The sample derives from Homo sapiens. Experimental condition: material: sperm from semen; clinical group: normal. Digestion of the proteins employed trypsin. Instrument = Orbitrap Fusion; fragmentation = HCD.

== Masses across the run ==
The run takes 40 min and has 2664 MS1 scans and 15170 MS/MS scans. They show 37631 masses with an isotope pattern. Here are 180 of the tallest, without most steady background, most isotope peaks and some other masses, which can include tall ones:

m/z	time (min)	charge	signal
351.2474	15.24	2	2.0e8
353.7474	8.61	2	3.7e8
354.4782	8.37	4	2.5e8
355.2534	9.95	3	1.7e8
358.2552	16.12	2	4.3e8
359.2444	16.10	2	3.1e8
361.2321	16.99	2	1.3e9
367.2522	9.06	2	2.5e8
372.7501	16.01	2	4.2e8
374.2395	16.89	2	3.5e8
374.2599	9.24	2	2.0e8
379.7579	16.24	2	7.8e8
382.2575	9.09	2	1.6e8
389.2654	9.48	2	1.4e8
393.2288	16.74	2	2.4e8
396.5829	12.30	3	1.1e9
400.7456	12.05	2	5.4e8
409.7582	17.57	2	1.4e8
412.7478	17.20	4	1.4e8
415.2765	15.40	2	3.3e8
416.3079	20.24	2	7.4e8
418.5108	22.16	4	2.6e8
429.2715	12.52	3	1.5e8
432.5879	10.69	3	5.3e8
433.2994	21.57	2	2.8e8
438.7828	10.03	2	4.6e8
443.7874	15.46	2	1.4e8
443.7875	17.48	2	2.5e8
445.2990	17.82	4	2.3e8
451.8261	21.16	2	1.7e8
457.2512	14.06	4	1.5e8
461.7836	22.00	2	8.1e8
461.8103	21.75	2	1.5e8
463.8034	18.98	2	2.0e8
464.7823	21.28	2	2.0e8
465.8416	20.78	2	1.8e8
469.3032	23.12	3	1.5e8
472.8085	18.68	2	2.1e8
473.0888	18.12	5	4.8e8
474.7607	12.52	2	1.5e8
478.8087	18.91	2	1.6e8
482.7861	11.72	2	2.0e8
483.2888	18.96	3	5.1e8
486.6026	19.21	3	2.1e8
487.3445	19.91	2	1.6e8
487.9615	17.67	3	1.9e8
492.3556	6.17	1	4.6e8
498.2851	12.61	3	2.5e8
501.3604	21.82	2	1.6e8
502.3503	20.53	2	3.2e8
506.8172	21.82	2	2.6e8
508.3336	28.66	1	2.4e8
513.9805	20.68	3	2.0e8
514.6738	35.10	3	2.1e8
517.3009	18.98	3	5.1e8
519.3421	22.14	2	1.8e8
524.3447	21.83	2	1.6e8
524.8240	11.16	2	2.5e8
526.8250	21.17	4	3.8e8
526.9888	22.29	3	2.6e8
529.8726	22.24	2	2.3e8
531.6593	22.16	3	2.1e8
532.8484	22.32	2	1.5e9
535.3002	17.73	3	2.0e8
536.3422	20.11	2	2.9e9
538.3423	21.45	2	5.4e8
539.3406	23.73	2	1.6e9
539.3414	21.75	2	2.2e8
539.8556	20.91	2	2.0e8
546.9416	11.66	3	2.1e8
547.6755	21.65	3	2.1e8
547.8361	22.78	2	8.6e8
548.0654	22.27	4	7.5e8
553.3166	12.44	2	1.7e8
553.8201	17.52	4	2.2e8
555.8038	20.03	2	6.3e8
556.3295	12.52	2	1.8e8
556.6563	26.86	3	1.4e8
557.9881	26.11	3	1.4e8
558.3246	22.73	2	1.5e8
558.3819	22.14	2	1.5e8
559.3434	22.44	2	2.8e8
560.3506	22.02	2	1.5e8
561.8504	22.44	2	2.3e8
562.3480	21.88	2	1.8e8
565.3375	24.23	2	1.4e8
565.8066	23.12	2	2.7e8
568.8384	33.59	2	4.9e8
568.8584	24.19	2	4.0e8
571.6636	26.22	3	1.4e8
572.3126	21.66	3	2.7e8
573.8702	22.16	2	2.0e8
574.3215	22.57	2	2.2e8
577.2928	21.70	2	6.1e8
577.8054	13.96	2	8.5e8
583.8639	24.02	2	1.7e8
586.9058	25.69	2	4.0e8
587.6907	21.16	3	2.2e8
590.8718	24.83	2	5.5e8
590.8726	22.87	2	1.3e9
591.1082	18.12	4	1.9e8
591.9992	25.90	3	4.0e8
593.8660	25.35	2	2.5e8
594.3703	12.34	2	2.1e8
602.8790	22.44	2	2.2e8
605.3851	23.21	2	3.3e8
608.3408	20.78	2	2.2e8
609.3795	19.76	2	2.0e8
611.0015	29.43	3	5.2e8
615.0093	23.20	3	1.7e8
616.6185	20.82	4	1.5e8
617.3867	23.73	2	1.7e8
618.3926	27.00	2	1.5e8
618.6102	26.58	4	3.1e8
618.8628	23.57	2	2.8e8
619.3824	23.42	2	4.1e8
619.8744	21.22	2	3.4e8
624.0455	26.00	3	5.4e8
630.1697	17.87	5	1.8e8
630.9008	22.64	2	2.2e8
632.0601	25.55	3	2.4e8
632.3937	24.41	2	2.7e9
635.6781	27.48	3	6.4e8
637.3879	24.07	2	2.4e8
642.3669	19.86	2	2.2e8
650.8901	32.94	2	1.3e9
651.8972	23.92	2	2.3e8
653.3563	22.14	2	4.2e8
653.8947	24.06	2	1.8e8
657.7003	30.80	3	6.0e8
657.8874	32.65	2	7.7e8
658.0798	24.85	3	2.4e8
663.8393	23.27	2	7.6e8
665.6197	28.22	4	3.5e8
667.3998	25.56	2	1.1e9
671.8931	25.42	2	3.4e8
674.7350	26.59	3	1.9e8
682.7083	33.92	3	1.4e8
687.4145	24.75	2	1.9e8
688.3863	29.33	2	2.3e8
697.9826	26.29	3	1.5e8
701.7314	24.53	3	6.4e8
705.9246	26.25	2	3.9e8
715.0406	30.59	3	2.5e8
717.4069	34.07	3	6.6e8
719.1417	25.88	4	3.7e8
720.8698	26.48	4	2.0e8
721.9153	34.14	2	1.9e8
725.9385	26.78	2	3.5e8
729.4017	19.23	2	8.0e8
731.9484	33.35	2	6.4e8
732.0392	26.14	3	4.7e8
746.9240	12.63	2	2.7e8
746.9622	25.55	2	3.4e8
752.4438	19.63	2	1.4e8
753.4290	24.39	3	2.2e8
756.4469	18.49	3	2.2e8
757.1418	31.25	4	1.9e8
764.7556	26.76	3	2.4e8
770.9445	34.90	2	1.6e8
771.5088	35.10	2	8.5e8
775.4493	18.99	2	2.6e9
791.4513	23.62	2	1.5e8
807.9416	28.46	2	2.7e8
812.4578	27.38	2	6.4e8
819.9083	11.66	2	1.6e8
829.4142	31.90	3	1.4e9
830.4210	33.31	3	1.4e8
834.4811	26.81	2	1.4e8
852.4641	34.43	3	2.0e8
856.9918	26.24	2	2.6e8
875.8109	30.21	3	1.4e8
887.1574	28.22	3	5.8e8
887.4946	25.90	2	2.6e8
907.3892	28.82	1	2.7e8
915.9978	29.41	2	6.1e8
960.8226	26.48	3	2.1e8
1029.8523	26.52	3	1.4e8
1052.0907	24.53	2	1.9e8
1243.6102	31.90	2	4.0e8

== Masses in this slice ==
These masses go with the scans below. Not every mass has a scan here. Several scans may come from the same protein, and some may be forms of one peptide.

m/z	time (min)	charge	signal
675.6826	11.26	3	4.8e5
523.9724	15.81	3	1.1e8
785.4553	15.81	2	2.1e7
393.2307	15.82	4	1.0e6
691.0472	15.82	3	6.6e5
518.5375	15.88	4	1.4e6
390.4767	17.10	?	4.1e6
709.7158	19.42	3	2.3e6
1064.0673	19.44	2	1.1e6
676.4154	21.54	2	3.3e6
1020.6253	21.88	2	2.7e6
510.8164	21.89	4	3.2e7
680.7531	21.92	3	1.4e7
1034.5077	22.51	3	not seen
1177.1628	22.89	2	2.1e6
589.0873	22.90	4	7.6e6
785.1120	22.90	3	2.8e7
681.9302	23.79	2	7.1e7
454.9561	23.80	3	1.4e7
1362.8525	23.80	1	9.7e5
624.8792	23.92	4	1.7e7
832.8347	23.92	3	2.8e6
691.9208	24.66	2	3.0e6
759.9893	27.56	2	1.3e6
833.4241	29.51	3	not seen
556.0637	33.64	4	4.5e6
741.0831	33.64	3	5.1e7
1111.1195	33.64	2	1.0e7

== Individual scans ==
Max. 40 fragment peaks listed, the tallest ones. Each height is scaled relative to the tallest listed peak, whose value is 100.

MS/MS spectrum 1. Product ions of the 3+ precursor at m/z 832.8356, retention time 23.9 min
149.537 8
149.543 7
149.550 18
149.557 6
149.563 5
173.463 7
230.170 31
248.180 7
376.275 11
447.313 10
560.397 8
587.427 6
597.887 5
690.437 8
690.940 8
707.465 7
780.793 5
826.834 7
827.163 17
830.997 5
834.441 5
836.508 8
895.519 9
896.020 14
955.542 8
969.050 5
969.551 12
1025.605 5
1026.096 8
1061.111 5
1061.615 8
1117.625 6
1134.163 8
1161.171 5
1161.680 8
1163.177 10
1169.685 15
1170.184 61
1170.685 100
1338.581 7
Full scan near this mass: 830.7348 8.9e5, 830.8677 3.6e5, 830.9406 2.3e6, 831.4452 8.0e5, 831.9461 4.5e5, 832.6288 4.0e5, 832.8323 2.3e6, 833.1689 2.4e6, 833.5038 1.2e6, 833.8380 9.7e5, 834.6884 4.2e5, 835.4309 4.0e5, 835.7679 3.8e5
Peptide: [+229.1629]-K[+229.1629]GSEQESVK[+229.1629]EFLAK[+229.1629] (99%)
Assigned peaks: 230.17 cleaved tag, 827.16 precursor-NH3+++, 896.02 b10++ iso1, 376.28 y1, 447.31 y2, 895.52 b10++, 690.94 y8++ iso1, 955.54 y13++, 1061.62 b13++ iso1, 836.51 y5, 690.44 y8++, 560.40 y3, 826.83 precursor-H2O+++, 707.47 y4, 587.43 b1, 1117.63 b6, 831.00 b9++, 1061.11 b13++, 969.05 b11++

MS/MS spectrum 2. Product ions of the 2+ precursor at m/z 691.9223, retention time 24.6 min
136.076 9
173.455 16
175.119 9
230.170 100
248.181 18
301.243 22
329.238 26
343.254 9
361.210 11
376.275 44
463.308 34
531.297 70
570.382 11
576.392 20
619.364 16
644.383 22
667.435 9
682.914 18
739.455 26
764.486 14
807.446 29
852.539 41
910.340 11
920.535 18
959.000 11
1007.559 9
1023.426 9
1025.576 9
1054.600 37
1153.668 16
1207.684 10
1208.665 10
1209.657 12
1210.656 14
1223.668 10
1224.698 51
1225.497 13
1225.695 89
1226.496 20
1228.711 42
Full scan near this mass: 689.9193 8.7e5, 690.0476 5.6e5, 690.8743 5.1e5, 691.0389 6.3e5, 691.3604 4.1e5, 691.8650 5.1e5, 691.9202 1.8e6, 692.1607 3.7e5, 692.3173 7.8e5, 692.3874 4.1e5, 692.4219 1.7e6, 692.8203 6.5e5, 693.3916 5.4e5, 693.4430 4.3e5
Peptide: [+229.1629]-VSDIYLSK[+229.1629] (99%)
Assigned peaks: 230.17 cleaved tag, 531.30 b3, 376.28 y1, 852.54 y5, 1054.60 y7, 463.31 y2, 807.45 b5, 329.24 b1, 739.46 y4, 301.24 a1, 644.38 b4, 576.39 y3, 682.91 precursor-H2O++, 920.54 b6, 1007.56 b7, 136.08 imm(Y)

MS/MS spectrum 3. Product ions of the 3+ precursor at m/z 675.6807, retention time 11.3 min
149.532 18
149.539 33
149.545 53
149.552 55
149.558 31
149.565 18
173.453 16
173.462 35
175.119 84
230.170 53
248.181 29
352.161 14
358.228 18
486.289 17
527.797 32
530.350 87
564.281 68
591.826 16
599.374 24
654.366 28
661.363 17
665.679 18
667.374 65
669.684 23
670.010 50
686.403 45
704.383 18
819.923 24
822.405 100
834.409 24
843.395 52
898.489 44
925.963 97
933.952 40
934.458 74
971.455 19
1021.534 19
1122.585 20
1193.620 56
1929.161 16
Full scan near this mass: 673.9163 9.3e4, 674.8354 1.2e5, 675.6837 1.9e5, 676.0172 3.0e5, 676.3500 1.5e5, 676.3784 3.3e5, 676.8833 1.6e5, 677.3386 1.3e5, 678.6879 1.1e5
Peptide: [+229.1629]-QQLSPDRQPQSSGPDR (99%)
Assigned peaks: 925.96 b15++, 175.12 y1, 564.28 y10++, 230.17 cleaved tag, 843.40 y8, 670.01 precursor-NH3+++, 686.40 b4, 898.49 b6, 527.80 b7++, 819.92 b13++, 599.37 b3, 834.41 y15++, 669.68 precursor-H2O+++, 971.46 y9, 704.38 b10++, 358.23 b1, 486.29 b2, 591.83 b8++

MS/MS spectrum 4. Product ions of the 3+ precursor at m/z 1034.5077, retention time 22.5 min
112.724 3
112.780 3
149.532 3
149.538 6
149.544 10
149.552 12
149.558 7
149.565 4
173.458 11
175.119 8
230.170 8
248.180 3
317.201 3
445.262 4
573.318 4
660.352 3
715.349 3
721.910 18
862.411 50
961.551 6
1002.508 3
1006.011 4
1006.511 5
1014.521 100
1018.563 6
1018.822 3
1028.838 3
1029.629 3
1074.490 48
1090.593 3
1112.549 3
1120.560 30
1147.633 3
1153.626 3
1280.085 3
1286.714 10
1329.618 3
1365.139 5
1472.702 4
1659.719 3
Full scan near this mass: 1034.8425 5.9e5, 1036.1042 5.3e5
Peptide: no peptide assigned

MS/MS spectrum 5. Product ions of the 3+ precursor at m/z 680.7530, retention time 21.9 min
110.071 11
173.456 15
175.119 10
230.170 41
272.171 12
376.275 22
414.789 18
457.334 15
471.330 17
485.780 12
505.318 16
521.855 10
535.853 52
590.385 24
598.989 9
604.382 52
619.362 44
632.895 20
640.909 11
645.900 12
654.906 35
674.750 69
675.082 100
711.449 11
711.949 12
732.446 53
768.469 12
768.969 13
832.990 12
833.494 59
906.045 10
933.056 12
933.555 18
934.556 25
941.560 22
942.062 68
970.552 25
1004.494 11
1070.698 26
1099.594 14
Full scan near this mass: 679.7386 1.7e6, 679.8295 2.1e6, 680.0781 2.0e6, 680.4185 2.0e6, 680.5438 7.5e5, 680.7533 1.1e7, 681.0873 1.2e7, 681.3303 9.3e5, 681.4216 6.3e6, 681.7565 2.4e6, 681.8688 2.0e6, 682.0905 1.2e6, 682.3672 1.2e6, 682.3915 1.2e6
Peptide: [+229.1629]-LK[+229.1629]QIEHTLNEK[+229.1629] (99%)
Assigned peaks: 675.08 precursor-NH3+++, 674.75 precursor-H2O+++, 833.49 y5, 732.45 y4, 604.38 b6++, 535.85 b5++, 619.36 y3, 230.17 cleaved tag, 654.91 b7++, 1070.70 b5, 970.55 y6, 376.28 y1, 414.79 b3++, 471.33 b4++, 505.32 y2, 1099.59 y7, 768.97 b9++ iso1, 645.90 b7-H2O++, 832.99 b10++, 768.47 b9++, 485.78 y6++, 711.95 b8++ iso1, 711.45 b8++, 110.07 imm(H)

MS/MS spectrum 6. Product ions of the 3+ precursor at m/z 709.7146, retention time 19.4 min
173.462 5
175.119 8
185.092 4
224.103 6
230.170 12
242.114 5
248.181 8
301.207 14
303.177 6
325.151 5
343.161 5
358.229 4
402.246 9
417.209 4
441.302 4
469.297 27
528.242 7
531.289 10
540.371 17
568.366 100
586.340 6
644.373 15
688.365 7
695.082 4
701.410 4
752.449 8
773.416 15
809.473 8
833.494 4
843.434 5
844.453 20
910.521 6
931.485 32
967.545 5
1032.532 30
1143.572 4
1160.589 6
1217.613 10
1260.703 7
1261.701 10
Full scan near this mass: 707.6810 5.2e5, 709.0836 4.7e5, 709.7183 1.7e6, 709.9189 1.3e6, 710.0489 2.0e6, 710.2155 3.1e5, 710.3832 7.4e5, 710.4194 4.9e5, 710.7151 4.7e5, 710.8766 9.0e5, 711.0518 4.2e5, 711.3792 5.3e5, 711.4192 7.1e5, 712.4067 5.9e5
Peptide: [+229.1629]-APAVPSGTGQTSAELEVQR (99%)
Assigned peaks: 568.37 b4, 931.49 y8, 1032.53 y9, 469.30 b3, 844.45 y7, 540.37 a4, 644.37 y5, 773.42 y6, 301.21 b1, 230.17 cleaved tag, 531.29 y4, 1217.61 y11, 402.25 y3, 752.45 b6, 809.47 b7, 175.12 y1, 528.24 internal-PSGTGQ, 1160.59 y10, 910.52 b8, 303.18 y2, 224.10 internal-PSG-H2O, 967.55 b9, 343.16 internal-PSGT, 242.11 internal-PSG, 185.09 internal-PS, 441.30 a3, 1143.57 y10-NH3

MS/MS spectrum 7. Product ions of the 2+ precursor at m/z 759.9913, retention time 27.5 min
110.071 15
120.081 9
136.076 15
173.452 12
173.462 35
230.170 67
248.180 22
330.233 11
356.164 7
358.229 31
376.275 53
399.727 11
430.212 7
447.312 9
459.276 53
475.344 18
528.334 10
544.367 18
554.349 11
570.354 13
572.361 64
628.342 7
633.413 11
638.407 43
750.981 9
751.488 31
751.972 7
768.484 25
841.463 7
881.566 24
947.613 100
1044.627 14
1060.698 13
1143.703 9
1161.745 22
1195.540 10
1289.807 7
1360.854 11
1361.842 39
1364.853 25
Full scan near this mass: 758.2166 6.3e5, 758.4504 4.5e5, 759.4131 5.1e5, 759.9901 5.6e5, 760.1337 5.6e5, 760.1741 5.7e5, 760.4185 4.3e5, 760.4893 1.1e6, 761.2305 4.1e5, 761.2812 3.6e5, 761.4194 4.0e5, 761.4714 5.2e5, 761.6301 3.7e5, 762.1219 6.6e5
Peptide: [+229.1629]-QTLPVIYVK[+229.1629] (99%)
Assigned peaks: 947.61 y6, 230.17 cleaved tag, 572.36 b3, 459.28 b2, 376.28 y1, 638.41 y3, 751.49 y4, 358.23 b1, 768.48 b5, 881.57 b6, 1161.75 y8, 544.37 a3, 475.34 y2, 136.08 imm(Y), 1044.63 b7, 1060.70 y7, 554.35 b3-H2O, 330.23 a1, 1143.70 b8, 750.98 precursor-H2O++

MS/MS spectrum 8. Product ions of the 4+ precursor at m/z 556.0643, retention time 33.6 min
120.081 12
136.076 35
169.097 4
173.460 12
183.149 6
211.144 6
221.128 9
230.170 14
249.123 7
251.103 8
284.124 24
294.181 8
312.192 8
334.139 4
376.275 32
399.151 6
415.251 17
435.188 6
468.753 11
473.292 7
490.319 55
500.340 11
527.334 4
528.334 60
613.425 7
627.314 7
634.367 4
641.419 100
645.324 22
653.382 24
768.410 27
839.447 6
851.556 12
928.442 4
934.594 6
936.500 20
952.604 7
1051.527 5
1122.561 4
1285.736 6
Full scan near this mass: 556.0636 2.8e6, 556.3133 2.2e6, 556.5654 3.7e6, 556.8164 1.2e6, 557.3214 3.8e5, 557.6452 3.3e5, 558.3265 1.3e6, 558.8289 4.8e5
Peptide: [+229.1629]-QGLLPLTFADPADYNK[+229.1629] (99%)
Assigned peaks: 641.42 b4, 528.33 b3, 490.32 y2, 136.08 imm(Y), 376.28 y1, 768.41 y4, 653.38 y3, 284.12 internal-ADP, 645.32 internal-PLTFAD, 936.50 y6, 415.25 b2, 230.17 cleaved tag, 851.56 b6, 120.08 imm(F), 500.34 a3, 468.75 y6++, 221.13 internal-TF-CO, 294.18 internal-PLT-H2O, 312.19 internal-PLT, 249.12 internal-TF, 613.43 a4, 952.60 b7, 473.29 y2-NH3, 839.45 y5, 183.15 internal-LP-CO, 435.19 internal-TFAD, 934.59 b7-H2O, 211.14 internal-LP, 399.15 internal-DPAD, 1285.74 b10, 1051.53 y7, 334.14 internal-FAD, 169.10 internal-PA, 1122.56 y8

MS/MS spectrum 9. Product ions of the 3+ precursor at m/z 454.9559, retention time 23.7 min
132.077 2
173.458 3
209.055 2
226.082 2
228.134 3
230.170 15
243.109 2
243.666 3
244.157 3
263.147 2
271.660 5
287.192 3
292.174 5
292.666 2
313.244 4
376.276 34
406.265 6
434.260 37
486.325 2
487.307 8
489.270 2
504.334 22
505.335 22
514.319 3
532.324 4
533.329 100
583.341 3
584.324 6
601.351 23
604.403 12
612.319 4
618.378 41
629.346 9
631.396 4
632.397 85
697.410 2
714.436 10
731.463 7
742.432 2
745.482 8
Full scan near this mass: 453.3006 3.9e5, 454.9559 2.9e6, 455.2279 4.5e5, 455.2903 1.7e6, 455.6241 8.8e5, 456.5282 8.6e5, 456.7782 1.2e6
Peptide: [+229.1629]-GFVVINQK[+229.1629] (99%)
Assigned peaks: 533.33 b3, 632.40 b4, 618.38 y3, 434.26 b2, 376.28 y1, 601.35 y3-NH3, 505.34 a3, 504.33 y2, 230.17 cleaved tag, 604.40 a4, 714.44 y4-NH3, 487.31 y2-NH3, 745.48 b5, 731.46 y4, 406.27 a2, 287.19 b1, 244.16 y2-NH3++, 228.13 internal-IN, 486.33 y2-H2O, 243.11 internal-NQ

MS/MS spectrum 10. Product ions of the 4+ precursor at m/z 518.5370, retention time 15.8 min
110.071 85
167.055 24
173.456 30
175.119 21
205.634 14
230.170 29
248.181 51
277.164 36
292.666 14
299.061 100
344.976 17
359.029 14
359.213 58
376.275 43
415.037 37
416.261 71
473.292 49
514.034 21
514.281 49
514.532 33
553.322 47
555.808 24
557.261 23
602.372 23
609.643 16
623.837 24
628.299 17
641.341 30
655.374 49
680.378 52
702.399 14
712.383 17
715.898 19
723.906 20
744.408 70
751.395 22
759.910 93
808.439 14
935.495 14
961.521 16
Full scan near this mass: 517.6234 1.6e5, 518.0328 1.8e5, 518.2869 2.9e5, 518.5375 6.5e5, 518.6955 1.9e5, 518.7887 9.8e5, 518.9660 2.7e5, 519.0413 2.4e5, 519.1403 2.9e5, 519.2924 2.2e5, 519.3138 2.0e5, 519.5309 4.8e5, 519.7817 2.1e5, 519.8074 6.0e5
Peptide: [+229.1629]-EPQGALERPPVDHGLAR (99%)
Assigned peaks: 759.91 b12++, 110.07 imm(H), 416.26 y4, 744.41 y14++, 359.21 b1, 680.38 y12++, 514.28 precursor-NH3++++, 553.32 y5, 277.16 y5++, 514.53 precursor-NH3++++ iso1, 641.34 b4, 230.17 cleaved tag, 623.84 y11++, 555.81 b8++, 751.40 b12-NH3++, 514.03 precursor-H2O++++, 175.12 y1, 715.90 y13++, 712.38 b5, 961.52 y9, 808.44 y15++, 702.40 b11++

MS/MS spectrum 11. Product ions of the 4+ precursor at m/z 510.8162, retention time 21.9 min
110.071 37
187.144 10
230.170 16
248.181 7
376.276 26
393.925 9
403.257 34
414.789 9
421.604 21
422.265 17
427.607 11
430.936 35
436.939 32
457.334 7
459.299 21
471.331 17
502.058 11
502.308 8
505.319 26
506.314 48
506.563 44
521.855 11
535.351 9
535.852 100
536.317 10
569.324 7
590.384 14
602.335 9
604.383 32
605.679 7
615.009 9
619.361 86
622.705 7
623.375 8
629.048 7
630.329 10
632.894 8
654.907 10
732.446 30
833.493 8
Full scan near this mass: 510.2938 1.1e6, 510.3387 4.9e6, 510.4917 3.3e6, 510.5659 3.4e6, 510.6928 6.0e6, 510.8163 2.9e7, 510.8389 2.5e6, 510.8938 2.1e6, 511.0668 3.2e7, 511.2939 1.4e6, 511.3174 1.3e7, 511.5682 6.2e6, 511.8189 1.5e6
Same neutral mass as scan 5, at another charge and at about the same time. The peaks in common include that scan's b5++, b6++, b7++, y1, y2, y3, y4 and y5.
Peptide: [+229.1629]-LK[+229.1629]QIEHTLNEK[+229.1629] (99%)
Assigned peaks: 535.85 b5++, 619.36 y3, 506.31 precursor-H2O++++, 506.56 precursor-NH3++++, 110.07 imm(H), 403.26 b6+++, 604.38 b6++, 436.94 b7+++, 732.45 y4, 376.28 y1, 505.32 y2, 471.33 b4++, 230.17 cleaved tag, 654.91 b7++, 602.34 y3-NH3, 414.79 b3++, 833.49 y5

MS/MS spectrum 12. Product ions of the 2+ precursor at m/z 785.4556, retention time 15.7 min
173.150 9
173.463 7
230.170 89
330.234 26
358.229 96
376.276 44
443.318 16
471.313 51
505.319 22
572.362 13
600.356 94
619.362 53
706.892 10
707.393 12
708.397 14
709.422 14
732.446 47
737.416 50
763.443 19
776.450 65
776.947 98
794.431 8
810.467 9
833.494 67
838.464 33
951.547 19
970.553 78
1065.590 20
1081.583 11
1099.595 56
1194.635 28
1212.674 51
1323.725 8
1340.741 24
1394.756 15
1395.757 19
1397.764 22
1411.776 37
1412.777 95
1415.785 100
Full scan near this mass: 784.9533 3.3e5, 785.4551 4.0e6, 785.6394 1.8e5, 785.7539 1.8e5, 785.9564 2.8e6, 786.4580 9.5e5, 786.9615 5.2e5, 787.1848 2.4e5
Compared with scan 11, this peptide measures about 470.34 Da lighter. The peaks in common include scan 11's y1, y2, y3, y4 and y5.
Peptide: [+229.1629]-QIEHTLNEK[+229.1629] (99%)
Assigned peaks: 776.95 precursor-NH3++, 358.23 b1, 600.36 b3, 230.17 cleaved tag, 970.55 y6, 833.49 y5, 776.45 precursor-H2O++, 1099.60 y7, 619.36 y3, 1212.67 y8, 471.31 b2, 737.42 b4, 732.45 y4, 376.28 y1, 838.46 b5, 1194.64 b8, 330.23 a1, 505.32 y2, 1065.59 b7, 951.55 b6, 443.32 a2, 709.42 a4, 572.36 a3, 1081.58 y7-H2O, 810.47 a5

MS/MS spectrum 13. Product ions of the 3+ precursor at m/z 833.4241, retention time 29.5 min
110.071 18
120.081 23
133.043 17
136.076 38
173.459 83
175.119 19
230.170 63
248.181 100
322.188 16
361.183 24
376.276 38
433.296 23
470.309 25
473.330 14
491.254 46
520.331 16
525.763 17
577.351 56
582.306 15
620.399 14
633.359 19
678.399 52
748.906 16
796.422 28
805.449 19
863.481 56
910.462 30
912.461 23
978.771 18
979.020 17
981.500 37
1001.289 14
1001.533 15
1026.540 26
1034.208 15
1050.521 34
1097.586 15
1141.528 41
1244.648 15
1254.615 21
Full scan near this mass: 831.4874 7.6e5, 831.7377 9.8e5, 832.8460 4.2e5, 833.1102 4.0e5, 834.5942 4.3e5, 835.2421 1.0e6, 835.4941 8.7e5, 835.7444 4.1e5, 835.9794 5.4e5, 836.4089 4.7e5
Peptide: [+229.1629]-AFQGYNAC[+57.0215]IFAYGQTGSGK[+229.1629] (99%)
Assigned peaks: 230.17 cleaved tag, 577.35 y4, 863.48 y7, 678.40 y5, 1141.53 b8, 376.28 y1, 136.08 imm(Y), 981.50 b7, 910.46 b6, 796.42 b5, 1026.54 y8, 433.30 y2, 120.08 imm(F), 1254.62 b9, 633.36 b4, 133.04 imm(C(cam)), 520.33 y3, 1244.65 y10, 1097.59 y9

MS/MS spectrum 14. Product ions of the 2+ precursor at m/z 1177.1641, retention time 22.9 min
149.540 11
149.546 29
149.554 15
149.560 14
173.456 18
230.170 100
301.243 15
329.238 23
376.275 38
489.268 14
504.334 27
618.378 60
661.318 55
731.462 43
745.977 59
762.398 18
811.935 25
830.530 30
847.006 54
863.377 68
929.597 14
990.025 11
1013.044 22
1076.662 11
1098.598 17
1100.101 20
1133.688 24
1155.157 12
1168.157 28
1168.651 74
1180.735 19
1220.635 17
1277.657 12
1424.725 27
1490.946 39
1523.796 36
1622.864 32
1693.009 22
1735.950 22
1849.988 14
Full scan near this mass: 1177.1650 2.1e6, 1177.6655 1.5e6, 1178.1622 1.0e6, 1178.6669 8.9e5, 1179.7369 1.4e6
Relative to scan 9, this peptide measures about 990.47 Da heavier. Shared peaks include that scan's y1, y2, y3 and y4. Moved by the same mass: scan 9's b1 to 1277.66 (b8 here), b2 to 1424.73 (b9 here), b3 to 1523.80 (b10 here), b4 to 1622.86 (b11 here), b5 to 1735.95 (b12 here).
Peptide: [+229.1629]-VC[+57.0215]GDSDK[+229.1629]GFVVINQK[+229.1629] (99%)
Assigned peaks: 230.17 cleaved tag, 1168.65 precursor-NH3++, 863.38 b6, 618.38 y3, 745.98 y9++, 661.32 b4, 847.01 y11++, 731.46 y4, 1490.95 y9, 376.28 y1, 1523.80 b10, 1622.86 b11, 830.53 y5, 1168.16 precursor-H2O++, 504.33 y2, 1424.73 b9, 811.94 b11++, 1133.69 y8, 329.24 b1, 1013.04 y14++, 1693.01 y11, 1735.95 b12, 762.40 b10++, 1220.64 b7, 301.24 a1, 1849.99 b13, 929.60 y6, 489.27 b2, 1277.66 b8, 1076.66 y7

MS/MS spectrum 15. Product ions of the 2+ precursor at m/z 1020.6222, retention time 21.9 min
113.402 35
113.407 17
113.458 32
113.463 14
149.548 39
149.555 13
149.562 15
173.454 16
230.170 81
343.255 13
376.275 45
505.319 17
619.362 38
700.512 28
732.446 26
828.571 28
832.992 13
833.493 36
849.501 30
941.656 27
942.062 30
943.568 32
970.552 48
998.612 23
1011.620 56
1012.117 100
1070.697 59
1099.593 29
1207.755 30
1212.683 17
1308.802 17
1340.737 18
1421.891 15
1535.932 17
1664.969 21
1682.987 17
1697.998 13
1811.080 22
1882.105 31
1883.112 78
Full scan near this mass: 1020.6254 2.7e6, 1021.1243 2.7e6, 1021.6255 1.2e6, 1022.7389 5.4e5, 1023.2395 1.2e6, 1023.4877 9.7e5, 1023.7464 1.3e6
Same neutral mass as scan 11, at another charge and at about the same time. The peaks in common include that scan's y1, y2, y3, y4 and y5.
Peptide: [+229.1629]-LK[+229.1629]QIEHTLNEK[+229.1629] (99%)
Assigned peaks: 1012.12 precursor-NH3++, 230.17 cleaved tag, 1070.70 b5, 1011.62 precursor-H2O++, 970.55 y6, 376.28 y1, 619.36 y3, 833.49 y5, 1207.76 b6, 849.50 y10++, 1099.59 y7, 828.57 b3, 700.51 b2, 941.66 b4, 732.45 y4, 1664.97 b10, 1340.74 y9, 1535.93 b9, 505.32 y2, 1308.80 b7, 1212.68 y8, 1421.89 b8, 343.26 b1, 832.99 b10++, 1698.00 y10

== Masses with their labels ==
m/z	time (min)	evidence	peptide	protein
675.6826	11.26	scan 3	[+229.1629]-QQLSPDRQPQSSGPDR	KIF13A
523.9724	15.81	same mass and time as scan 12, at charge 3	[+229.1629]-QIEHTLNEK[+229.1629]	PRKACA (or a close relative)
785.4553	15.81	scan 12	[+229.1629]-QIEHTLNEK[+229.1629]	PRKACA (or a close relative)
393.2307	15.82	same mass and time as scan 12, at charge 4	[+229.1629]-QIEHTLNEK[+229.1629]	PRKACA (or a close relative)
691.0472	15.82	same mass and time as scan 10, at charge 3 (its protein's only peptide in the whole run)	[+229.1629]-EPQGALERPPVDHGLAR	DHTKD1 (rests on one peptide)
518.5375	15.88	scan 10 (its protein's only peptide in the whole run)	[+229.1629]-EPQGALERPPVDHGLAR	DHTKD1 (rests on one peptide)
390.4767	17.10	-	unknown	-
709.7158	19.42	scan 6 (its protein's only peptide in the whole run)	[+229.1629]-APAVPSGTGQTSAELEVQR	SPON2 (rests on one peptide)
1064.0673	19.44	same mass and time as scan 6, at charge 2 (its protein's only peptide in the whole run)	[+229.1629]-APAVPSGTGQTSAELEVQR	SPON2 (rests on one peptide)
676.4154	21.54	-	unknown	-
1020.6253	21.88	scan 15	[+229.1629]-LK[+229.1629]QIEHTLNEK[+229.1629]	PRKACA (or a close relative)
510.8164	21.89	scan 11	[+229.1629]-LK[+229.1629]QIEHTLNEK[+229.1629]	PRKACA (or a close relative)
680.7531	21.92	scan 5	[+229.1629]-LK[+229.1629]QIEHTLNEK[+229.1629]	PRKACA (or a close relative)
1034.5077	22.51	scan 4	unknown	-
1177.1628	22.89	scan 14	[+229.1629]-VC[+57.0215]GDSDK[+229.1629]GFVVINQK[+229.1629]	CCT6A
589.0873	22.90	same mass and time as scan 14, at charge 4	[+229.1629]-VC[+57.0215]GDSDK[+229.1629]GFVVINQK[+229.1629]	CCT6A
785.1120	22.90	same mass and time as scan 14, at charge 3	[+229.1629]-VC[+57.0215]GDSDK[+229.1629]GFVVINQK[+229.1629]	CCT6A
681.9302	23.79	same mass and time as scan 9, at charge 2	[+229.1629]-GFVVINQK[+229.1629]	CCT6A (or a close relative)
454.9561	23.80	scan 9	[+229.1629]-GFVVINQK[+229.1629]	CCT6A (or a close relative)
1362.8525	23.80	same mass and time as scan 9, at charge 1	[+229.1629]-GFVVINQK[+229.1629]	CCT6A (or a close relative)
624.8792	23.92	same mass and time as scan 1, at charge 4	[+229.1629]-K[+229.1629]GSEQESVK[+229.1629]EFLAK[+229.1629]	PRKACA
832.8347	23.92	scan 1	[+229.1629]-K[+229.1629]GSEQESVK[+229.1629]EFLAK[+229.1629]	PRKACA
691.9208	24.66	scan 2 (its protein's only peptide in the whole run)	[+229.1629]-VSDIYLSK[+229.1629]	HECTD4 (rests on one peptide)
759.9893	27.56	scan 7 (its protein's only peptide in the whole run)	[+229.1629]-QTLPVIYVK[+229.1629]	GSK3B (rests on one peptide)
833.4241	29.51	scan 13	[+229.1629]-AFQGYNAC[+57.0215]IFAYGQTGSGK[+229.1629]	KIF13A
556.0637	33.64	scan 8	[+229.1629]-QGLLPLTFADPADYNK[+229.1629]	ACO2
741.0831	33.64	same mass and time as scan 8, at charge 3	[+229.1629]-QGLLPLTFADPADYNK[+229.1629]	ACO2
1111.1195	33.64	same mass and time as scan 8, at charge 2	[+229.1629]-QGLLPLTFADPADYNK[+229.1629]	ACO2

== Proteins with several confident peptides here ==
- Scans 1, 5, 11, 12 and 15: 3 peptides of cAMP-dependent protein kinase catalytic subunit alpha (PRKACA, P17612). These scans cover residues 9-22 and 83-93 of its 351 residues. 2 of the peptides could also come from a close relative.
- Scans 3 and 13: 2 peptides of Kinesin-like protein KIF13A (KIF13A, Q9H1H9). These scans cover residues 90-108 and 633-648 of its 1805 residues.
- Scans 9 and 14: 2 peptides of T-complex protein 1 subunit zeta (CCT6A, P40227). These scans cover residues 281-295 of its 531 residues. 1 of the peptides could also come from a close relative.